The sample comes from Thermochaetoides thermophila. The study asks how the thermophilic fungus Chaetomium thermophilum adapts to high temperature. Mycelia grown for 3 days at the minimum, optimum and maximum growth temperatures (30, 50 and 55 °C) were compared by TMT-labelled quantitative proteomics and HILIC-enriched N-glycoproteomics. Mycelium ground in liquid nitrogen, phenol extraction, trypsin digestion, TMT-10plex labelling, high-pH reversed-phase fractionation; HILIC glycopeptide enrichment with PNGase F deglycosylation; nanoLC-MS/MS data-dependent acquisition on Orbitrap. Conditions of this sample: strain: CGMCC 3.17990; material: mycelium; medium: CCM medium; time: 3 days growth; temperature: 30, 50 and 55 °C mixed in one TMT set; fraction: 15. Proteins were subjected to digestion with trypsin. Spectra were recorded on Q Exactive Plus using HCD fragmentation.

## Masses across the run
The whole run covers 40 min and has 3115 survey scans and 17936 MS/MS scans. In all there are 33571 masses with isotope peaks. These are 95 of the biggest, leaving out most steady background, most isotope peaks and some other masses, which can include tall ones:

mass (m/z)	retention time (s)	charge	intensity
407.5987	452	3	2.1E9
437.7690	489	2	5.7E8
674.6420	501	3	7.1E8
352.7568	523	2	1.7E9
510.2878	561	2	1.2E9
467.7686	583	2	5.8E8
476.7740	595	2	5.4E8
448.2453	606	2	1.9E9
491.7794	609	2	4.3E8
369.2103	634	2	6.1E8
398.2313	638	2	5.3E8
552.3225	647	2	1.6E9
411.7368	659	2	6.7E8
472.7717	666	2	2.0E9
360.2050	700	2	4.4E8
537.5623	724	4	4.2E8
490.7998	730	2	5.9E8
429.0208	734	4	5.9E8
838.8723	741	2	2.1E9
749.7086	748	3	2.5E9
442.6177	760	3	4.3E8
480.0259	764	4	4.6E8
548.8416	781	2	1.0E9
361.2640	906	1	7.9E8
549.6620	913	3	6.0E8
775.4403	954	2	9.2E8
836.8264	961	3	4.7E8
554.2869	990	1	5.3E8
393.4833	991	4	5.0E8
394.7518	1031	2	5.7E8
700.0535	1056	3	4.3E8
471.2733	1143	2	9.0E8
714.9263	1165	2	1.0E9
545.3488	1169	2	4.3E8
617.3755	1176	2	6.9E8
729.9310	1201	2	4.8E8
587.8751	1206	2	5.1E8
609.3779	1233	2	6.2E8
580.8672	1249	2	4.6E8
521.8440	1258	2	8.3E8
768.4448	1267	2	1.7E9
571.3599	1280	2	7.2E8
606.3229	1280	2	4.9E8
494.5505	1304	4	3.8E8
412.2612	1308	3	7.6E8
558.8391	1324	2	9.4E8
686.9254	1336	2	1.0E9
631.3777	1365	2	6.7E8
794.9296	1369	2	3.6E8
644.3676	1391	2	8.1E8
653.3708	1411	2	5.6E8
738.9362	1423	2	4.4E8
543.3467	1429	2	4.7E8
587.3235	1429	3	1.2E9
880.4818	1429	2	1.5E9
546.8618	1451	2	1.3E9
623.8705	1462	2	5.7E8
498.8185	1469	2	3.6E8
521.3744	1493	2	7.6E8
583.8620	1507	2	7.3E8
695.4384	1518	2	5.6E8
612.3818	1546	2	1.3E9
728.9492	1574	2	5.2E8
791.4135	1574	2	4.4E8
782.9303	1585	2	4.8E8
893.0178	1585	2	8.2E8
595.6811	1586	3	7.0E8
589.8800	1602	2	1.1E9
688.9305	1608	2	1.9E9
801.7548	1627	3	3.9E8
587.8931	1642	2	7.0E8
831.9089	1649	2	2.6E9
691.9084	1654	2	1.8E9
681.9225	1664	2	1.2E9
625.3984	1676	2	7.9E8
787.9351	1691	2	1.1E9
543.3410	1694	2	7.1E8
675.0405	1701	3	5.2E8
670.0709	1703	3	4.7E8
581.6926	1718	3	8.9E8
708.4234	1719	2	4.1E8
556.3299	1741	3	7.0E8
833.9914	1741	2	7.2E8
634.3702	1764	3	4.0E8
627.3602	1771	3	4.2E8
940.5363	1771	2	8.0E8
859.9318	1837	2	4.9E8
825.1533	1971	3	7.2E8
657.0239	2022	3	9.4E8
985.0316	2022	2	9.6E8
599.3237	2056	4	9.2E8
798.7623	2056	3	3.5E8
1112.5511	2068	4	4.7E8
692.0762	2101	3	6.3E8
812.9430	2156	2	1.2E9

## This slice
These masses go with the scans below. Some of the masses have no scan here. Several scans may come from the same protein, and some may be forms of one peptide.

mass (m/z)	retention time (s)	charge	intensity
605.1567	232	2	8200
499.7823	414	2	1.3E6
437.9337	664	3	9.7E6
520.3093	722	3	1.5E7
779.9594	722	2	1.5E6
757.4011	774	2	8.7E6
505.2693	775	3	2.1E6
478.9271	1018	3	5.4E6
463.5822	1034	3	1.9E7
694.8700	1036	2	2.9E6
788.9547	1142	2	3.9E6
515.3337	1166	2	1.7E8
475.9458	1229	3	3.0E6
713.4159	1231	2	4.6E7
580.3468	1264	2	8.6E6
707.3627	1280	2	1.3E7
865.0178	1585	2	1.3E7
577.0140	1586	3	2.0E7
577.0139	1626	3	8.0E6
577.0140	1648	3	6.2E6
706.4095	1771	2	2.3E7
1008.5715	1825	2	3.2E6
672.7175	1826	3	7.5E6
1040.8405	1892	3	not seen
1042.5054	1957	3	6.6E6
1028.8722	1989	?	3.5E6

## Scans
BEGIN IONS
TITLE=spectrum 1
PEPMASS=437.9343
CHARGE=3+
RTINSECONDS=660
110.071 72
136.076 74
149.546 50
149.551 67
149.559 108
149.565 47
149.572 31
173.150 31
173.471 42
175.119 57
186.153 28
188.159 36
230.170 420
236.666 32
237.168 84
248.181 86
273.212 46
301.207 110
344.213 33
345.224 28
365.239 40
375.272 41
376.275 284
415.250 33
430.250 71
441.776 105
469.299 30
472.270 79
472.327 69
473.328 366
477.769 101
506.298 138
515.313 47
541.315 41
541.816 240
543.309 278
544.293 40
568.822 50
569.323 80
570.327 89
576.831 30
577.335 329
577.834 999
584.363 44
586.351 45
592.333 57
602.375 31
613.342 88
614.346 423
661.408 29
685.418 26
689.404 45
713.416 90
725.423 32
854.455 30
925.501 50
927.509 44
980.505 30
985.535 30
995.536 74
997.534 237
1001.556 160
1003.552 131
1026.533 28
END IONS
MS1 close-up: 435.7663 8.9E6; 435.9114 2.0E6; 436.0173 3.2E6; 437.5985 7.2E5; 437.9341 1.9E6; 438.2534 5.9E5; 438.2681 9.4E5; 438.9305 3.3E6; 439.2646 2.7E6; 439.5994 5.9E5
Peptide: (+229.16)-AEGVGRHK(+229.16)
Confidence: 55%
Runners-up: nothing close
Peak assignments:
- 376.275: y1
- 441.776: y6 2+
- 506.298: y7 2+
- 301.207: b1
- 430.250: b2
- 273.212: a1
- 110.071: immonium H
- 230.170: tag ion
Looks chimeric with: (+229.16)-NAGAAVEPK(+229.16)/3 at m/z 438.93, with b2 415.250, b3 472.270, y2 473.328, b4 543.309, b5 614.346, b6 713.416

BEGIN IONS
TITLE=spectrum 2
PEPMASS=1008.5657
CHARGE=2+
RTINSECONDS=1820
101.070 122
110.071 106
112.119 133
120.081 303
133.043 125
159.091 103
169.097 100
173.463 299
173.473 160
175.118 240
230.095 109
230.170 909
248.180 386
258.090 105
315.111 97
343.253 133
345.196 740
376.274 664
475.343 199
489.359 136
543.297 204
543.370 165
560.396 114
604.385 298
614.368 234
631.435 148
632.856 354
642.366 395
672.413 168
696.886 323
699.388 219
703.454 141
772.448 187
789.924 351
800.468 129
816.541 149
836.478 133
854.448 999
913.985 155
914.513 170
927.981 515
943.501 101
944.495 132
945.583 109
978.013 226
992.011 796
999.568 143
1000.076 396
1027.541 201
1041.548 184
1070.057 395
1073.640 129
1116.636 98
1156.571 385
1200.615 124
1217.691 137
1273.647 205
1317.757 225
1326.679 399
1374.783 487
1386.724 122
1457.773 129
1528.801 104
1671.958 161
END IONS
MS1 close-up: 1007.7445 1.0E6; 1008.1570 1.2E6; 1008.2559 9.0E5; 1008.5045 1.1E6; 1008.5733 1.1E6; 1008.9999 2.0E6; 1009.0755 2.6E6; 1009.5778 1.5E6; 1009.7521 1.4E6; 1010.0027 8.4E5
Peptide: (+229.16)-DPTVGPFGAELVEVK(+229.16)
Confidence: 90%
Runners-up: nothing close
Peak assignments:
- 376.274: y1
- 475.343: y2
- 604.385: y3
- 703.454: y4
- 816.541: y5
- 945.583: y6
- 1073.640: y8
- 1317.757: y10
- 1374.783: y11
- 1671.958: y14
- 836.478: y14 2+
- 345.196: b1
- 543.297: b3
- 642.366: b4
- 699.388: b5
- 943.501: b7
- 1200.615: b10
- 614.368: a4
- 999.568: p-H2O 2+
- 120.081: immonium F
- 230.170: tag ion
Looks chimeric with: (+229.16)-SLLEQTNEEIAAIK(+229.16)/2 at m/z 1009.08, with y2 489.359, b3 543.370, y3 560.396, y4 631.435, b4 672.413, b5 800.468, y9 1217.691, b9 1273.647, b10 1386.724, b11 1457.773, b12 1528.801

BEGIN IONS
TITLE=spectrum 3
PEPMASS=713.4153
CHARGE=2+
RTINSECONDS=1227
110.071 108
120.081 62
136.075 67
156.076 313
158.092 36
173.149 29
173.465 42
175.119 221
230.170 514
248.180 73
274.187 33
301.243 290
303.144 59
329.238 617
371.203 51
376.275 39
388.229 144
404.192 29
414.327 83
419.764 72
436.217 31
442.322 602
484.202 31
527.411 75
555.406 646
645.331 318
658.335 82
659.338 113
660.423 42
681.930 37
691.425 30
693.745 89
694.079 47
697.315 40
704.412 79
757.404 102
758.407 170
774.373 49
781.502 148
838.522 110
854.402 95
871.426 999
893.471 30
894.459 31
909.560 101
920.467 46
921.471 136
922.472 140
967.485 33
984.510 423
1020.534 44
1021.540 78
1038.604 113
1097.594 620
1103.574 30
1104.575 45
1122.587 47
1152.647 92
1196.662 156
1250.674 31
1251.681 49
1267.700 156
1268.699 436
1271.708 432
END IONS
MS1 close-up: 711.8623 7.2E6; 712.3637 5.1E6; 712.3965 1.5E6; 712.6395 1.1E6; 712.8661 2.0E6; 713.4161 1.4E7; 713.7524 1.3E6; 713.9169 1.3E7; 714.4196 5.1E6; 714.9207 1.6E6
Peptide: (+229.16)-VILPEGAENVR
Confidence: 99%
Runners-up: nothing close
Peak assignments:
- 175.119: y1
- 274.187: y2
- 388.229: y3
- 645.331: y6
- 774.373: y7
- 871.426: y8
- 436.217: y8 2+
- 984.510: y9
- 1097.594: y10
- 329.238: b1
- 442.322: b2
- 555.406: b3
- 781.502: b5
- 838.522: b6
- 909.560: b7
- 1038.604: b8
- 1152.647: b9
- 158.092: y1-NH3
- 371.203: y3-NH3
- 854.402: y8-NH3
- 967.485: y9-NH3
- 301.243: a1
- 414.327: a2
- 527.411: a3
- 704.412: p-H2O 2+
- 484.202: int(PEGAE)
- 230.170: tag ion

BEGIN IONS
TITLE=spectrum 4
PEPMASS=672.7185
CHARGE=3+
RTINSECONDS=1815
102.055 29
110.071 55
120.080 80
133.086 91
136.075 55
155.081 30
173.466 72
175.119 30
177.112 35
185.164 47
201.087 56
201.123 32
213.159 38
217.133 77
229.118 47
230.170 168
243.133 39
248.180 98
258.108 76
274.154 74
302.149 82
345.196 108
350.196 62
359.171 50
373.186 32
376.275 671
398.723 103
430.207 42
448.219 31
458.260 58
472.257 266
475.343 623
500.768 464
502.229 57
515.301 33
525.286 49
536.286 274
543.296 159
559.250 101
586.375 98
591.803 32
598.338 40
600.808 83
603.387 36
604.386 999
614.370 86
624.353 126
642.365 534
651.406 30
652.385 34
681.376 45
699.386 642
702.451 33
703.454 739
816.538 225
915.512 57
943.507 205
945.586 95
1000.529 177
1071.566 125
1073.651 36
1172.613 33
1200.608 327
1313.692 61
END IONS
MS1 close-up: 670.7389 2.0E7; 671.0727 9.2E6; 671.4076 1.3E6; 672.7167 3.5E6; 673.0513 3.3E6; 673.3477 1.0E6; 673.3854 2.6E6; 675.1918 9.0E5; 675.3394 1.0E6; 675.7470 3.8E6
The same neutral mass as scan 2, at another charge and at about the same time. Recurring here: scan 2's b7, b10, y1, y2, y3, y4, y5 and y6.
Peptide: (+229.16)-DPTVGPFGAELVEVK(+229.16)
Confidence: 99%
Runners-up: nothing close
Peak assignments:
- 376.275: y1
- 475.343: y2
- 604.386: y3
- 703.454: y4
- 816.538: y5
- 945.586: y6
- 345.196: b1
- 543.296: b3
- 642.365: b4
- 699.386: b5
- 943.507: b7
- 1000.529: b8
- 1071.566: b9
- 1200.608: b10
- 1313.692: b11
- 586.375: y3-H2O
- 525.286: b3-H2O
- 624.353: b4-H2O
- 681.376: b5-H2O
- 515.301: a3
- 614.370: a4
- 915.512: a7
- 1172.613: a10
- 155.081: int(GP)
- 185.164: int(LV-CO)
- 201.087: int(AE)
- 201.123: int(TV)
- 213.159: int(LV)
- 229.118: int(VE)
- 243.133: int(EL)
- 258.108: int(GAE)
- 302.149: int(GPF)
- 359.171: int(GPFG)
- 373.186: int(PFGA)
- 502.229: int(PFGAE)
- 102.055: immonium E
- 120.080: immonium F
- 230.170: tag ion

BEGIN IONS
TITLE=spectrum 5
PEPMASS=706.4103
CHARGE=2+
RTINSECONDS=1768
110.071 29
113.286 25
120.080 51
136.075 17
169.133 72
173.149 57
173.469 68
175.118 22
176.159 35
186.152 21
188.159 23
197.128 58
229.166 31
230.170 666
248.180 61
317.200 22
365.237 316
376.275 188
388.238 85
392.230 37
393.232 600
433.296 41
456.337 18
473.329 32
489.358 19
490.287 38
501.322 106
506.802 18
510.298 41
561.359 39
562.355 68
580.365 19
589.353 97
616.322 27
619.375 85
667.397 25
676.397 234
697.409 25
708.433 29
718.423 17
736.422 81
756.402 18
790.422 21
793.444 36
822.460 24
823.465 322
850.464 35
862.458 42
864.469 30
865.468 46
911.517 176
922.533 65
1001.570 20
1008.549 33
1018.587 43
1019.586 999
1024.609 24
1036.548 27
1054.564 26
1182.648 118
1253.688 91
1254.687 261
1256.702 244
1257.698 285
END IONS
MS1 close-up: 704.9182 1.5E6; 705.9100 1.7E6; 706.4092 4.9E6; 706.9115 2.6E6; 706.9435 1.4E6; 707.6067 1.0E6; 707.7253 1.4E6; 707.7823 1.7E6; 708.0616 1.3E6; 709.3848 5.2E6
Peptide: (+229.16)-YPVFGGWK(+229.16)
Confidence: 99%
Runners-up: nothing close
Peak assignments:
- 376.275: y1
- 562.355: y2
- 619.375: y3
- 676.397: y4
- 823.465: y5
- 922.533: y6
- 1019.586: y7
- 510.298: y7 2+
- 393.232: b1
- 490.287: b2
- 589.353: b3
- 736.422: b4
- 793.444: b5
- 850.464: b6
- 1036.548: b7
- 365.237: a1
- 561.359: a3
- 1008.549: a7
- 697.409: p-H2O 2+
- 169.133: int(PV-CO)
- 197.128: int(PV)
- 120.080: immonium F
- 136.075: immonium Y
- 230.170: tag ion

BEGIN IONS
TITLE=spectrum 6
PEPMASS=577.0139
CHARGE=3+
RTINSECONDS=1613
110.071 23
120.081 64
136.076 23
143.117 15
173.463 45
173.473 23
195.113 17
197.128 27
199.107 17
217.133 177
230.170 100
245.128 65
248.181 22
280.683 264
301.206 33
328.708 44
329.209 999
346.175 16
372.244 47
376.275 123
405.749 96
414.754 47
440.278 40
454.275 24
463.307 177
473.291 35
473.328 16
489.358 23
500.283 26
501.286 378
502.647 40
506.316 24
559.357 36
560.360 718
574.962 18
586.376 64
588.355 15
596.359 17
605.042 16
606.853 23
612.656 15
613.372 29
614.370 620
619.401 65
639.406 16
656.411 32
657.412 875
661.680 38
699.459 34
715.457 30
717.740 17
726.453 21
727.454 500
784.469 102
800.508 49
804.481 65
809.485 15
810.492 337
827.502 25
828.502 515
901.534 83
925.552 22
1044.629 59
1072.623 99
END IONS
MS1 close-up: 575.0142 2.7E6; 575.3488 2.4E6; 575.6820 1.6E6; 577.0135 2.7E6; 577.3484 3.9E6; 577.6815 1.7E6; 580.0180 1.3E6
Peptide: (+229.16)-AAEILTPFPPSK(+229.16)
Confidence: 99%
Runners-up: nothing close
Peak assignments:
- 376.275: y1
- 463.307: y2
- 560.360: y3
- 280.683: y3 2+
- 657.412: y4
- 329.209: y4 2+
- 804.481: y5
- 901.534: y6
- 301.206: b1
- 372.244: b2
- 501.286: b3
- 614.370: b4
- 727.454: b5
- 828.502: b6
- 925.552: b7
- 1072.623: b8
- 639.406: y4-H2O
- 596.359: b4-H2O
- 810.492: b6-H2O
- 473.291: a3
- 586.376: a4
- 699.459: a5
- 800.508: a6
- 1044.629: a8
- 195.113: int(PP)
- 199.107: int(TP)
- 217.133: int(PF-CO)
- 245.128: int(PF)
- 346.175: int(TPF)
- 120.081: immonium F
- 230.170: tag ion

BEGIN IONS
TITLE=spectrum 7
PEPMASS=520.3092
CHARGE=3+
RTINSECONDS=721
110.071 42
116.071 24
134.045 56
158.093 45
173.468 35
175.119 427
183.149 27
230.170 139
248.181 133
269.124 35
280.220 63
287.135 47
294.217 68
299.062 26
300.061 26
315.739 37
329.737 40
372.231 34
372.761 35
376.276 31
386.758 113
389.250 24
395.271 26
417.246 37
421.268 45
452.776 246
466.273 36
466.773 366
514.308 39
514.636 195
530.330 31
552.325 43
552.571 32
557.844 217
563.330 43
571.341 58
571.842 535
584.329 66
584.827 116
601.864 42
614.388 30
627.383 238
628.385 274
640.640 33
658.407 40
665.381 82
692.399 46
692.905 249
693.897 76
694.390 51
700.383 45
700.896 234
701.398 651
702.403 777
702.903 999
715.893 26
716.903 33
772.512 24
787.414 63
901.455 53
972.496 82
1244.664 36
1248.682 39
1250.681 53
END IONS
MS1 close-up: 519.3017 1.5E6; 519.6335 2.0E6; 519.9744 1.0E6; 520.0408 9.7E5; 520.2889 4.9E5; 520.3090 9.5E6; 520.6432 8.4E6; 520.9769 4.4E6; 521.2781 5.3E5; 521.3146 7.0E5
Peptide: (+229.16)-K(+229.16)ANC(+57.02)PIIER
Confidence: 99%
Runners-up: nothing close
Peak assignments:
- 175.119: y1
- 417.246: y3
- 530.330: y4
- 627.383: y5
- 787.414: y6
- 901.455: y7
- 972.496: y8
- 294.217: b1 2+
- 329.737: b2 2+
- 772.512: b3
- 386.758: b3 2+
- 466.773: b4 2+
- 571.842: b6 2+
- 628.385: b7 2+
- 692.905: b8 2+
- 158.093: y1-NH3
- 287.135: y2-NH3
- 563.330: b6-NH3 2+
- 514.308: p-H2O 3+
- 514.636: p-NH3 3+
- 230.170: tag ion

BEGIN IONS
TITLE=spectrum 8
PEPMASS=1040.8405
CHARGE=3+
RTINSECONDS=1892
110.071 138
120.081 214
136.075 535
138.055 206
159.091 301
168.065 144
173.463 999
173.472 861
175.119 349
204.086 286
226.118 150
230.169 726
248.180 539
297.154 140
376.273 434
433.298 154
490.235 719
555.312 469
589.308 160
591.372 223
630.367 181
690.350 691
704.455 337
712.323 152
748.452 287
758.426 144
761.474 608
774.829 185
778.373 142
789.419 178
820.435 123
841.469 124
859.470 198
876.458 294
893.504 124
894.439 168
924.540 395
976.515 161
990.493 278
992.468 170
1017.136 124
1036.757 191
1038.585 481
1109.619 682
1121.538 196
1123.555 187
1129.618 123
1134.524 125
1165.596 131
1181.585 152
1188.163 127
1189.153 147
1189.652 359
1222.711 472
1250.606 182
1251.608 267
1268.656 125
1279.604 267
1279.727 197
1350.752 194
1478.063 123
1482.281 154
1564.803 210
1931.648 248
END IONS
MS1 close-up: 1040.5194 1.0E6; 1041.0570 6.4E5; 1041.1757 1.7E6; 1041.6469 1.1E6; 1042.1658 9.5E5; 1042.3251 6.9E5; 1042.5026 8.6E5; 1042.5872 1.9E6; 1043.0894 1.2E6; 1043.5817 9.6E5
Peptide: (+229.16)-LTFLGYNALGASSSDDGTMNSVTVSNNR
Confidence: 99%
Runners-up: nothing close
Peak assignments:
- 175.119: y1
- 490.235: y4
- 589.308: y5
- 690.350: y6
- 789.419: y7
- 876.458: y8
- 990.493: y9
- 1121.538: y10
- 1279.604: y12
- 591.372: b3
- 704.455: b4
- 761.474: b5
- 924.540: b6
- 1038.585: b7
- 1109.619: b8
- 1222.711: b9
- 1279.727: b10
- 1350.752: b11
- 120.081: immonium F
- 136.075: immonium Y
- 230.169: tag ion

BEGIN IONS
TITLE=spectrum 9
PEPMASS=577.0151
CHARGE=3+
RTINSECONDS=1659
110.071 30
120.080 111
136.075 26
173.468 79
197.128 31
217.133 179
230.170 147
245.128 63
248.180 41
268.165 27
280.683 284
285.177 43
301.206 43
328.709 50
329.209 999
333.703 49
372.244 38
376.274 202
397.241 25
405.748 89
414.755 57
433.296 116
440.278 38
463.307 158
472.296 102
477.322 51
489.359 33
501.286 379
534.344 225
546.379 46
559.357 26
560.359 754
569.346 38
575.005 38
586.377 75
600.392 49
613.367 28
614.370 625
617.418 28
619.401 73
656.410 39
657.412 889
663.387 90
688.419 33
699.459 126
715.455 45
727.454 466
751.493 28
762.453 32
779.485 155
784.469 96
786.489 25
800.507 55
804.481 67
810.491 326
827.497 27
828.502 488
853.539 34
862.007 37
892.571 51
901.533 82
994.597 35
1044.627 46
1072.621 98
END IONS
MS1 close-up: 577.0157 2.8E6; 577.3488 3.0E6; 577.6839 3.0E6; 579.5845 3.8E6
The same precursor as scan 6. Shared peaks include that scan's y1, y2, y3, y3 2+, y4, y4 2+, y5 and y6.
Peptide: (+229.16)-AAEILTPFPPSK(+229.16)
Confidence: 99%
Runners-up: nothing close
Peak assignments:
- 376.274: y1
- 463.307: y2
- 560.359: y3
- 280.683: y3 2+
- 657.412: y4
- 329.209: y4 2+
- 804.481: y5
- 901.533: y6
- 301.206: b1
- 372.244: b2
- 501.286: b3
- 614.370: b4
- 727.454: b5
- 828.502: b6
- 1072.621: b8
- 810.491: b6-H2O
- 586.377: a4
- 800.507: a6
- 1044.627: a8
- 217.133: int(PF-CO)
- 245.128: int(PF)
- 120.080: immonium F
- 230.170: tag ion
Looks chimeric with: (+229.16)-SIGIVPGLVEGTK(+229.16)/3 at m/z 576.69, with y2 477.322, y3 534.344, b4 600.392, y4 663.387, b5 699.459, y5 762.453

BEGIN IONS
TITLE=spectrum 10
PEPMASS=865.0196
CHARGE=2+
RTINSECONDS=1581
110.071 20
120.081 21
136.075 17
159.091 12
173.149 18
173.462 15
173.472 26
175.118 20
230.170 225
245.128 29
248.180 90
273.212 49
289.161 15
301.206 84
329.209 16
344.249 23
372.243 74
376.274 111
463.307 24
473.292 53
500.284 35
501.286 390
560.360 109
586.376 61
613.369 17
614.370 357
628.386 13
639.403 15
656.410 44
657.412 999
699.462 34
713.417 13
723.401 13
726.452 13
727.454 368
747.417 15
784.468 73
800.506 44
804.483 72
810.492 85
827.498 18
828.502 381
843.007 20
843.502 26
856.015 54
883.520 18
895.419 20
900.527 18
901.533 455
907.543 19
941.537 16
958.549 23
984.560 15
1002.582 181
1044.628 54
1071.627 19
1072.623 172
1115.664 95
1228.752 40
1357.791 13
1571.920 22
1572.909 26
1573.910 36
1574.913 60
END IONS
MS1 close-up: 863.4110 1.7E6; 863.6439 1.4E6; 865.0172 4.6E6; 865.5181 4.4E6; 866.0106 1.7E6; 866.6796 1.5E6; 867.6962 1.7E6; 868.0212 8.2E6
The same neutral mass as scan 9, at another charge. Shared peaks include that scan's b6, b8, y1, y2, y3, y4, y5 and y6.
Peptide: (+229.16)-AAEILTPFPPSK(+229.16)
Confidence: 99%
Runners-up: nothing close
Peak assignments:
- 376.274: y1
- 463.307: y2
- 560.360: y3
- 657.412: y4
- 804.483: y5
- 901.533: y6
- 1002.582: y7
- 1115.664: y8
- 1228.752: y9
- 1357.791: y10
- 301.206: b1
- 372.243: b2
- 501.286: b3
- 614.370: b4
- 727.454: b5
- 828.502: b6
- 1072.623: b8
- 639.403: y4-H2O
- 883.520: y6-H2O
- 810.492: b6-H2O
- 907.543: b7-H2O
- 273.212: a1
- 344.249: a2
- 473.292: a3
- 586.376: a4
- 699.462: a5
- 800.506: a6
- 1044.628: a8
- 856.015: p-H2O 2+
- 245.128: int(PF)
- 120.081: immonium F
- 230.170: tag ion

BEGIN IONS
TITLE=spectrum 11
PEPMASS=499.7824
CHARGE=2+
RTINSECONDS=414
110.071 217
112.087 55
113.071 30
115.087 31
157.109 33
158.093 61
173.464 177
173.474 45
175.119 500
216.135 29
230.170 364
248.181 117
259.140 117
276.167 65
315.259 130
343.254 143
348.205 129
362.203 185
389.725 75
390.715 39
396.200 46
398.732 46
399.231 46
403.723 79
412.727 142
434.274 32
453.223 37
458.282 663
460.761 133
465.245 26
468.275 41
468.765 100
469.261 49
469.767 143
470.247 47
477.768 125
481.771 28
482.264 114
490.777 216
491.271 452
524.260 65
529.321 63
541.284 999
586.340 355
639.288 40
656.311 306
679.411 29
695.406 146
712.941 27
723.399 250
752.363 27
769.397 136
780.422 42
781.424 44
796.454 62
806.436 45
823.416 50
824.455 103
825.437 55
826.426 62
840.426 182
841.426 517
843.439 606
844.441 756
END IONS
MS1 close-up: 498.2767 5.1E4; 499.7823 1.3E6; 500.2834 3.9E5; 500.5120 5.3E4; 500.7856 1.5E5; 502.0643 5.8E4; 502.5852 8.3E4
Peptide: (+229.16)-IDAGHTR
Confidence: 99%
Runners-up: nothing close
Peak assignments:
- 175.119: y1
- 276.167: y2
- 470.247: y4
- 541.284: y5
- 656.311: y6
- 343.254: b1
- 458.282: b2
- 529.321: b3
- 586.340: b4
- 723.399: b5
- 362.203: b5 2+
- 824.455: b6
- 412.727: b6 2+
- 157.109: y1-H2O
- 158.093: y1-NH3
- 259.140: y2-NH3
- 396.200: y3-NH3
- 453.223: y4-NH3
- 524.260: y5-NH3
- 639.288: y6-NH3
- 806.436: b6-H2O
- 403.723: b6-H2O 2+
- 315.259: a1
- 695.406: a5
- 796.454: a6
- 490.777: p-H2O 2+
- 491.271: p-NH3 2+
- 110.071: immonium H
- 112.087: immonium R-NH3
- 230.170: tag ion

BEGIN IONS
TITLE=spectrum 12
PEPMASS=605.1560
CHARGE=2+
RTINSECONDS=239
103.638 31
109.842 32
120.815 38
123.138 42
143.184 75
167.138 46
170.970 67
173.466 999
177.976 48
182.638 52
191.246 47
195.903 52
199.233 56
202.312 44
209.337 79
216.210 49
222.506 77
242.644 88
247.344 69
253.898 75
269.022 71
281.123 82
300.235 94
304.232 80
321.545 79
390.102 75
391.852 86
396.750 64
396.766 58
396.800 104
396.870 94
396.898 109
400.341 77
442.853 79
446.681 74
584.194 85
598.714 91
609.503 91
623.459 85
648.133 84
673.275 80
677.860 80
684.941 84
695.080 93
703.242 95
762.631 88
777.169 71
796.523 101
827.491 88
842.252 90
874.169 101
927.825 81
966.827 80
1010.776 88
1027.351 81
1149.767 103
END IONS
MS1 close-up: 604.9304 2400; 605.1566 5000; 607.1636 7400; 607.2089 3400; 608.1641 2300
Peptide: not identified

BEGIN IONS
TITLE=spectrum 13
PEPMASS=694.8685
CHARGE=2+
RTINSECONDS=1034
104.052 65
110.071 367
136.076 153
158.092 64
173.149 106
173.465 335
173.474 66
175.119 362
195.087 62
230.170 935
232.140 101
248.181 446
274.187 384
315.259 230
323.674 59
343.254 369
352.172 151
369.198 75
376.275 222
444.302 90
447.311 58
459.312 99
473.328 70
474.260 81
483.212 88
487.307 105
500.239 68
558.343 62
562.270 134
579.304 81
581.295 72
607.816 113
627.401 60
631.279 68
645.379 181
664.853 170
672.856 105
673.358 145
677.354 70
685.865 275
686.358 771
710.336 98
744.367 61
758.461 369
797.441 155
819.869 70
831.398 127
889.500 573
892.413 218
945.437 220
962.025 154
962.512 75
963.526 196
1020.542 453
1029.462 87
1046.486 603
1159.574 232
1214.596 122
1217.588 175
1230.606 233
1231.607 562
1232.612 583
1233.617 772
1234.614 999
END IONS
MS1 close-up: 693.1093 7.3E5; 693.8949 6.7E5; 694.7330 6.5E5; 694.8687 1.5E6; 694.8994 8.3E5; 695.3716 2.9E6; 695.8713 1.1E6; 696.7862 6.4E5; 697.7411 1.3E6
Peptide: (+229.16)-LTNSLMMHGR
Confidence: 99%
Runners-up: nothing close
Peak assignments:
- 175.119: y1
- 232.140: y2
- 369.198: y3
- 500.239: y4
- 631.279: y5
- 744.367: y6
- 831.398: y7
- 945.437: y8
- 1046.486: y9
- 343.254: b1
- 444.302: b2
- 558.343: b3
- 645.379: b4
- 758.461: b5
- 889.500: b6
- 1020.542: b7
- 579.304: b8 2+
- 607.816: b9 2+
- 158.092: y1-NH3
- 352.172: y3-NH3
- 483.212: y4-NH3
- 1029.462: y9-NH3
- 315.259: a1
- 685.865: p-H2O 2+
- 686.358: p-NH3 2+
- 195.087: int(HG)
- 104.052: immonium M
- 110.071: immonium H
- 230.170: tag ion

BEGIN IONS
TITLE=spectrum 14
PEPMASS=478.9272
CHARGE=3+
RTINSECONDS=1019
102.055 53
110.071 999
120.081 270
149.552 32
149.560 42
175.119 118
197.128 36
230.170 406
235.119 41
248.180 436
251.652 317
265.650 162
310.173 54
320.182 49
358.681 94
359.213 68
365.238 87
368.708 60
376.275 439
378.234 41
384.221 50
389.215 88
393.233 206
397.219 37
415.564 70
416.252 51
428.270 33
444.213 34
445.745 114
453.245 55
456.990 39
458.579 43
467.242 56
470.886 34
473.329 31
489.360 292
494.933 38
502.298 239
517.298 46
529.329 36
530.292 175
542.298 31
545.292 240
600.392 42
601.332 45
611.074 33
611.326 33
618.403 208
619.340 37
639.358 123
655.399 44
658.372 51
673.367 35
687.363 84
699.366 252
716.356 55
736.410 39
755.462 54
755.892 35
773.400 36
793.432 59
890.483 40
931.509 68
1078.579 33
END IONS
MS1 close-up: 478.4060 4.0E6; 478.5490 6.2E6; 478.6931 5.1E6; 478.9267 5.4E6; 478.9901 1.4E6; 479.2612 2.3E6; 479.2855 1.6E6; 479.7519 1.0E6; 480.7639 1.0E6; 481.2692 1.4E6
Peptide: (+229.16)-WEPGPHIVDR
Confidence: 99%
Runners-up: nothing close
Peak assignments:
- 175.119: y1
- 389.215: y3
- 502.298: y4
- 251.652: y4 2+
- 639.358: y5
- 320.182: y5 2+
- 736.410: y6
- 368.708: y6 2+
- 793.432: y7
- 397.219: y7 2+
- 890.483: y8
- 445.745: y8 2+
- 416.252: b1
- 545.292: b2
- 699.366: b4
- 467.242: b6 2+
- 517.298: a2
- 235.119: int(PH)
- 102.055: immonium E
- 110.071: immonium H
- 230.170: tag ion

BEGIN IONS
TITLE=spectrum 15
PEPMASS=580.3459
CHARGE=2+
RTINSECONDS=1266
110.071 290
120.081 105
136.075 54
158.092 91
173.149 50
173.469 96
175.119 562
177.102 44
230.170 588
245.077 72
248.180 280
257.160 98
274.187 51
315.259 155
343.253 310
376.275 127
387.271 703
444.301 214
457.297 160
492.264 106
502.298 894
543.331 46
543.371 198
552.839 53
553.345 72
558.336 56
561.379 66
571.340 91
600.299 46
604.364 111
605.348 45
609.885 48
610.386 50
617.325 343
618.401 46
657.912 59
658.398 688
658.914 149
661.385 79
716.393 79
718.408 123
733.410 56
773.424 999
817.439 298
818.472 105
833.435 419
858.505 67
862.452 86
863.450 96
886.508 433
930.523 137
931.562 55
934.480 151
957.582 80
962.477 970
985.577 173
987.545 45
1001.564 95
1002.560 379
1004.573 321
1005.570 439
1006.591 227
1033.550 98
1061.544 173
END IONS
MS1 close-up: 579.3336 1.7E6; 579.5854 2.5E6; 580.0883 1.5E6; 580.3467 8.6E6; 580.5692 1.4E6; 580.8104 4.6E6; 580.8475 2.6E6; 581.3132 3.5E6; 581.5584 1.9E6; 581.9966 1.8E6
Peptide: (+229.16)-INC(+57.02)VRIR
Confidence: 50%
Runners-up: nothing close
Peak assignments:
- 175.119: y1
- 444.301: y3
- 543.371: y4
- 817.439: y6
- 343.253: b1
- 457.297: b2
- 617.325: b3
- 716.393: b4
- 985.577: b6
- 158.092: y1-NH3
- 600.299: b3-NH3
- 315.259: a1
- 957.582: a6
- 571.340: p-H2O 2+
- 230.170: tag ion

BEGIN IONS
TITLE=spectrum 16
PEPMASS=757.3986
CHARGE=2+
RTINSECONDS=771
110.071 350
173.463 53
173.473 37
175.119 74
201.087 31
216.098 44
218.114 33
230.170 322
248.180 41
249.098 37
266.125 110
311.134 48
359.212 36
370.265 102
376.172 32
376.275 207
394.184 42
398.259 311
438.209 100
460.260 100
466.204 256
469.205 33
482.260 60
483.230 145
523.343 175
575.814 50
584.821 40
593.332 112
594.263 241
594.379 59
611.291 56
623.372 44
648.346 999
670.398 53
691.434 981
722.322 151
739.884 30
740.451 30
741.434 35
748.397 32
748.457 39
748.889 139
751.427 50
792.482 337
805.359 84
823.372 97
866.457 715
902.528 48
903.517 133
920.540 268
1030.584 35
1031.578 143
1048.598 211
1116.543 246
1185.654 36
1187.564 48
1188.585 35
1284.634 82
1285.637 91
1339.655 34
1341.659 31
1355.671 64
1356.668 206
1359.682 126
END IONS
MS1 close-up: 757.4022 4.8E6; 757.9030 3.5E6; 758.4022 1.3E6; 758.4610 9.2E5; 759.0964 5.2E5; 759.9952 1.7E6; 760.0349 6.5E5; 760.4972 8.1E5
Peptide: (+42.01)-ASQHQQTPAFK(+229.16)
Confidence: 99%
Runners-up: nothing close
Peak assignments:
- 376.275: y1
- 523.343: y2
- 594.379: y3
- 691.434: y4
- 792.482: y5
- 920.540: y6
- 1048.598: y7
- 1185.654: y8
- 593.332: y8 2+
- 201.087: b2
- 466.204: b4
- 594.263: b5
- 722.322: b6
- 823.372: b7
- 902.528: y6-H2O
- 903.517: y6-NH3
- 1030.584: y7-H2O
- 1031.578: y7-NH3
- 584.821: y8-NH3 2+
- 311.134: b3-H2O
- 805.359: b7-H2O
- 438.209: a4
- 748.397: p-H2O 2+
- 748.889: p-NH3 2+
- 216.098: int(SQ)
- 266.125: int(QH)
- 394.184: int(QHQ)
- 110.071: immonium H
- 230.170: tag ion

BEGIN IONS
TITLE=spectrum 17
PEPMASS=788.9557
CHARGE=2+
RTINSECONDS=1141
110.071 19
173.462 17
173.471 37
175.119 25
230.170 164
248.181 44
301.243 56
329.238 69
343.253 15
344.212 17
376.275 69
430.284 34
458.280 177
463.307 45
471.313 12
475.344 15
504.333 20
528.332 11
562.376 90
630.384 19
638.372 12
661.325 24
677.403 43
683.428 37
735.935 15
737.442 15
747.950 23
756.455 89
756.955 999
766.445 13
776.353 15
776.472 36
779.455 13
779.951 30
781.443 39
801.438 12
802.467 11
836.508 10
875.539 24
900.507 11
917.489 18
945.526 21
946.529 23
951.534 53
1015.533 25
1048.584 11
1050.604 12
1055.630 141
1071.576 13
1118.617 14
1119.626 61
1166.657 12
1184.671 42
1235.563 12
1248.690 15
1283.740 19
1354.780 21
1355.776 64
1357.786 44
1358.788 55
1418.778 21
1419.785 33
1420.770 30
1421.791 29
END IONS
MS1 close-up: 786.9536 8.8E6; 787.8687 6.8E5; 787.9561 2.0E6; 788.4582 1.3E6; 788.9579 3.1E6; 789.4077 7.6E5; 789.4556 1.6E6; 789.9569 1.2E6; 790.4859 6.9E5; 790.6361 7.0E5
Peptide: (+229.16)-VEPM(+15.99)VVDVSK(+229.16)
Confidence: 99%
Runners-up: nothing close
Peak assignments:
- 376.275: y1
- 463.307: y2
- 562.376: y3
- 677.403: y4
- 776.472: y5
- 875.539: y6
- 1119.626: y8
- 329.238: b1
- 458.280: b2
- 801.438: b5
- 900.507: b6
- 1015.533: b7
- 1055.630: y8-CH4SO
- 1184.671: y9-CH4SO
- 638.372: b4-CH4SO
- 737.442: b5-CH4SO
- 836.508: b6-CH4SO
- 951.534: b7-CH4SO
- 1050.604: b8-CH4SO
- 301.243: a1
- 430.284: a2
- 756.955: p-CH4SO 2+
- 779.951: p-H2O 2+
- 230.170: tag ion

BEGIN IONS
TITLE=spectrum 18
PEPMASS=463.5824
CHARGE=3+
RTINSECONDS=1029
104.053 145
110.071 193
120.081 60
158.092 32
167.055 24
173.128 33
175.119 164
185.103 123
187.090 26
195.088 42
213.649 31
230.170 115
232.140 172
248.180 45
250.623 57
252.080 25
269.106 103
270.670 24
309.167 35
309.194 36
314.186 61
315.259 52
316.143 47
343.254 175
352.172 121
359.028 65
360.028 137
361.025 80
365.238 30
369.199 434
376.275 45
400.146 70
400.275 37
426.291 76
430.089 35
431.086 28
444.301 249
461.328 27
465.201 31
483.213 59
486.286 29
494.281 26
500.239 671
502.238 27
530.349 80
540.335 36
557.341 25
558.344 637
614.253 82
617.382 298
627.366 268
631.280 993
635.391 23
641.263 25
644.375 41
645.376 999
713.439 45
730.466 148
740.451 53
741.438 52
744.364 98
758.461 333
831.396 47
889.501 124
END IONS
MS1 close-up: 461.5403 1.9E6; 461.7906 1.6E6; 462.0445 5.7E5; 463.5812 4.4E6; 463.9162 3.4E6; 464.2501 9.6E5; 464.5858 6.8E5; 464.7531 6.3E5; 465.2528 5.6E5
Same neutral mass as scan 13, in a different charge state and at about the same time. The peaks in common include scan 13's b6, y1, y2, y3, y4, y5, y6 and y7.
Peptide: (+229.16)-LTNSLMMHGR
Confidence: 99%
Runners-up: nothing close
Peak assignments:
- 175.119: y1
- 232.140: y2
- 369.199: y3
- 185.103: y3 2+
- 500.239: y4
- 250.623: y4 2+
- 631.280: y5
- 316.143: y5 2+
- 744.364: y6
- 831.396: y7
- 343.254: b1
- 444.301: b2
- 558.344: b3
- 645.376: b4
- 758.461: b5
- 889.501: b6
- 158.092: y1-NH3
- 352.172: y3-NH3
- 483.213: y4-NH3
- 614.253: y5-NH3
- 426.291: b2-H2O
- 540.335: b3-H2O
- 627.366: b4-H2O
- 740.451: b5-H2O
- 741.438: b5-NH3
- 315.259: a1
- 530.349: a3
- 617.382: a4
- 730.466: a5
- 195.088: int(HG)
- 269.106: int(MH)
- 400.146: int(MMH)
- 104.053: immonium M
- 110.071: immonium H
- 230.170: tag ion

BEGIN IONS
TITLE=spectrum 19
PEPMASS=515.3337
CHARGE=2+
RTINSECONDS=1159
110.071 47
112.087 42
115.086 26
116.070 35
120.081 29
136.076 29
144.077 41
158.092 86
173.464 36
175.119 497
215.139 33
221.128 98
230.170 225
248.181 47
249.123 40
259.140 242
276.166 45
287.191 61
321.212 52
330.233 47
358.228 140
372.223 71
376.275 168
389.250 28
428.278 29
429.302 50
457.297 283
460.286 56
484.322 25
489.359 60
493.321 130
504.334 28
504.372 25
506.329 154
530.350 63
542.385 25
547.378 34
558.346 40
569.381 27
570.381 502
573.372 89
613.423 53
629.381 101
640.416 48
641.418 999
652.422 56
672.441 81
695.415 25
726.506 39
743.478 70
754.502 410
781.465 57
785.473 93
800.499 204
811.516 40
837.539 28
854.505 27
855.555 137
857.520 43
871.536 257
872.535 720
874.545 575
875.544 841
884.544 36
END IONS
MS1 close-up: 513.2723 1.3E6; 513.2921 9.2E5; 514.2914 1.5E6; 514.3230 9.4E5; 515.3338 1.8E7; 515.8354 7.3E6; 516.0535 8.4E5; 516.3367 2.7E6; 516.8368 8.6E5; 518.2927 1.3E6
Peptide: (+229.16)-GAVLALTR
Confidence: 99%
Runners-up: nothing close
Peak assignments:
- 175.119: y1
- 276.166: y2
- 389.250: y3
- 460.286: y4
- 573.372: y5
- 672.441: y6
- 743.478: y7
- 287.191: b1
- 358.228: b2
- 457.297: b3
- 570.381: b4
- 641.418: b5
- 754.502: b6
- 855.555: b7
- 158.092: y1-NH3
- 259.140: y2-NH3
- 372.223: y3-NH3
- 837.539: b7-H2O
- 330.233: a2
- 429.302: a3
- 542.385: a4
- 613.423: a5
- 726.506: a6
- 506.329: p-H2O 2+
- 215.139: int(LT)
- 112.087: immonium R-NH3
- 230.170: tag ion

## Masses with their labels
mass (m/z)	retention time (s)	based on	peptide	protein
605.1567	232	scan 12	unassigned	-
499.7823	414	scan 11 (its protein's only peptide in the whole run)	(+229.16)-IDAGHTR	ER membrane protein complex subunit 10 (G0S1G5) (rests on one peptide)
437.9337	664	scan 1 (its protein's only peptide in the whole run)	(+229.16)-AEGVGRHK(+229.16) (uncertain)	RNA polymerase II-like protein (G0SCK0), if the peptide is right (rests on one peptide)
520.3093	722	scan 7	(+229.16)-K(+229.16)ANC(+57.02)PIIER	40S ribosomal protein s5-like protein (G0S1Z0)
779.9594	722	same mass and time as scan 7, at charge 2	(+229.16)-K(+229.16)ANC(+57.02)PIIER	40S ribosomal protein s5-like protein (G0S1Z0)
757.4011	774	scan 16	(+42.01)-ASQHQQTPAFK(+229.16)	Putative asparagine-rich protein (G0S7Q7)
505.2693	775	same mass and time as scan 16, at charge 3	(+42.01)-ASQHQQTPAFK(+229.16)	Putative asparagine-rich protein (G0S7Q7)
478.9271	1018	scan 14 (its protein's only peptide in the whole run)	(+229.16)-WEPGPHIVDR	Large ribosomal subunit protein uL2m (G0S0G9) (rests on one peptide)
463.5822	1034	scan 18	(+229.16)-LTNSLMMHGR	40S ribosomal protein s5-like protein (G0S1Z0)
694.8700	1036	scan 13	(+229.16)-LTNSLMMHGR	40S ribosomal protein s5-like protein (G0S1Z0)
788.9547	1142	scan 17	(+229.16)-VEPM(+15.99)VVDVSK(+229.16)	Putative short-chain protein (G0S0P8)
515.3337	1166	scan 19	(+229.16)-GAVLALTR	Putative short-chain protein (G0S0P8)
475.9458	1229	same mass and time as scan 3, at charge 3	(+229.16)-VILPEGAENVR	Dolichyl-diphosphooligosaccharide--protein glycosyltransferase subunit 1 (G0SCG8)
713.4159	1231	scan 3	(+229.16)-VILPEGAENVR	Dolichyl-diphosphooligosaccharide--protein glycosyltransferase subunit 1 (G0SCG8)
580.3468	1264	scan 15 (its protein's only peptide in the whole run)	(+229.16)-INC(+57.02)VRIR (only a guess)	SET domain-containing protein (G0S4Y0), if the peptide is right (rests on one peptide)
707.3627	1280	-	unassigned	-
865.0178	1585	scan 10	(+229.16)-AAEILTPFPPSK(+229.16)	Putative asparagine-rich protein (G0S7Q7)
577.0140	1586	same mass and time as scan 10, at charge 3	(+229.16)-AAEILTPFPPSK(+229.16)	Putative asparagine-rich protein (G0S7Q7)
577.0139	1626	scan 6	(+229.16)-AAEILTPFPPSK(+229.16)	Putative asparagine-rich protein (G0S7Q7)
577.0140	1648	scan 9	(+229.16)-AAEILTPFPPSK(+229.16)	Putative asparagine-rich protein (G0S7Q7)
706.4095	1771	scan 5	(+229.16)-YPVFGGWK(+229.16)	Dolichyl-diphosphooligosaccharide--protein glycosyltransferase subunit 1 (G0SCG8)
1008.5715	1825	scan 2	(+229.16)-DPTVGPFGAELVEVK(+229.16)	Dolichyl-diphosphooligosaccharide--protein glycosyltransferase subunit 1 (G0SCG8)
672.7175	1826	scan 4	(+229.16)-DPTVGPFGAELVEVK(+229.16)	Dolichyl-diphosphooligosaccharide--protein glycosyltransferase subunit 1 (G0SCG8)
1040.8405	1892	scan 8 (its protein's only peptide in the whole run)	(+229.16)-LTFLGYNALGASSSDDGTMNSVTVSNNR	Hydrolase-like protein (G0S3X4) (rests on one peptide)
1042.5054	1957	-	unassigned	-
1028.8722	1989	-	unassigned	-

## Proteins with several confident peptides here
- Scans 2, 3, 4 and 5: 3 peptides of Dolichyl-diphosphooligosaccharide--protein glycosyltransferase subunit 1 (CTHT_0057180, G0SCG8, Chaetomium thermophilum). These scans cover residues 89-103, 328-335 and 383-393 of its 487 residues.
- Scans 6, 9, 10 and 16: 2 peptides of Putative asparagine-rich protein (CTHT_0028470, G0S7Q7, Chaetomium thermophilum). These scans cover residues 2-12 and 339-350 of its 615 residues.
- Scans 7, 13 and 18: 2 peptides of 40S ribosomal protein s5-like protein (CTHT_0015350, G0S1Z0, Chaetomium thermophilum). These scans cover residues 71-89 of its 212 residues.
- Scans 17 and 19: 2 peptides of Putative short-chain protein (CTHT_0010790, G0S0P8, Chaetomium thermophilum). These scans cover residues 64-73 and 171-178 of its 285 residues.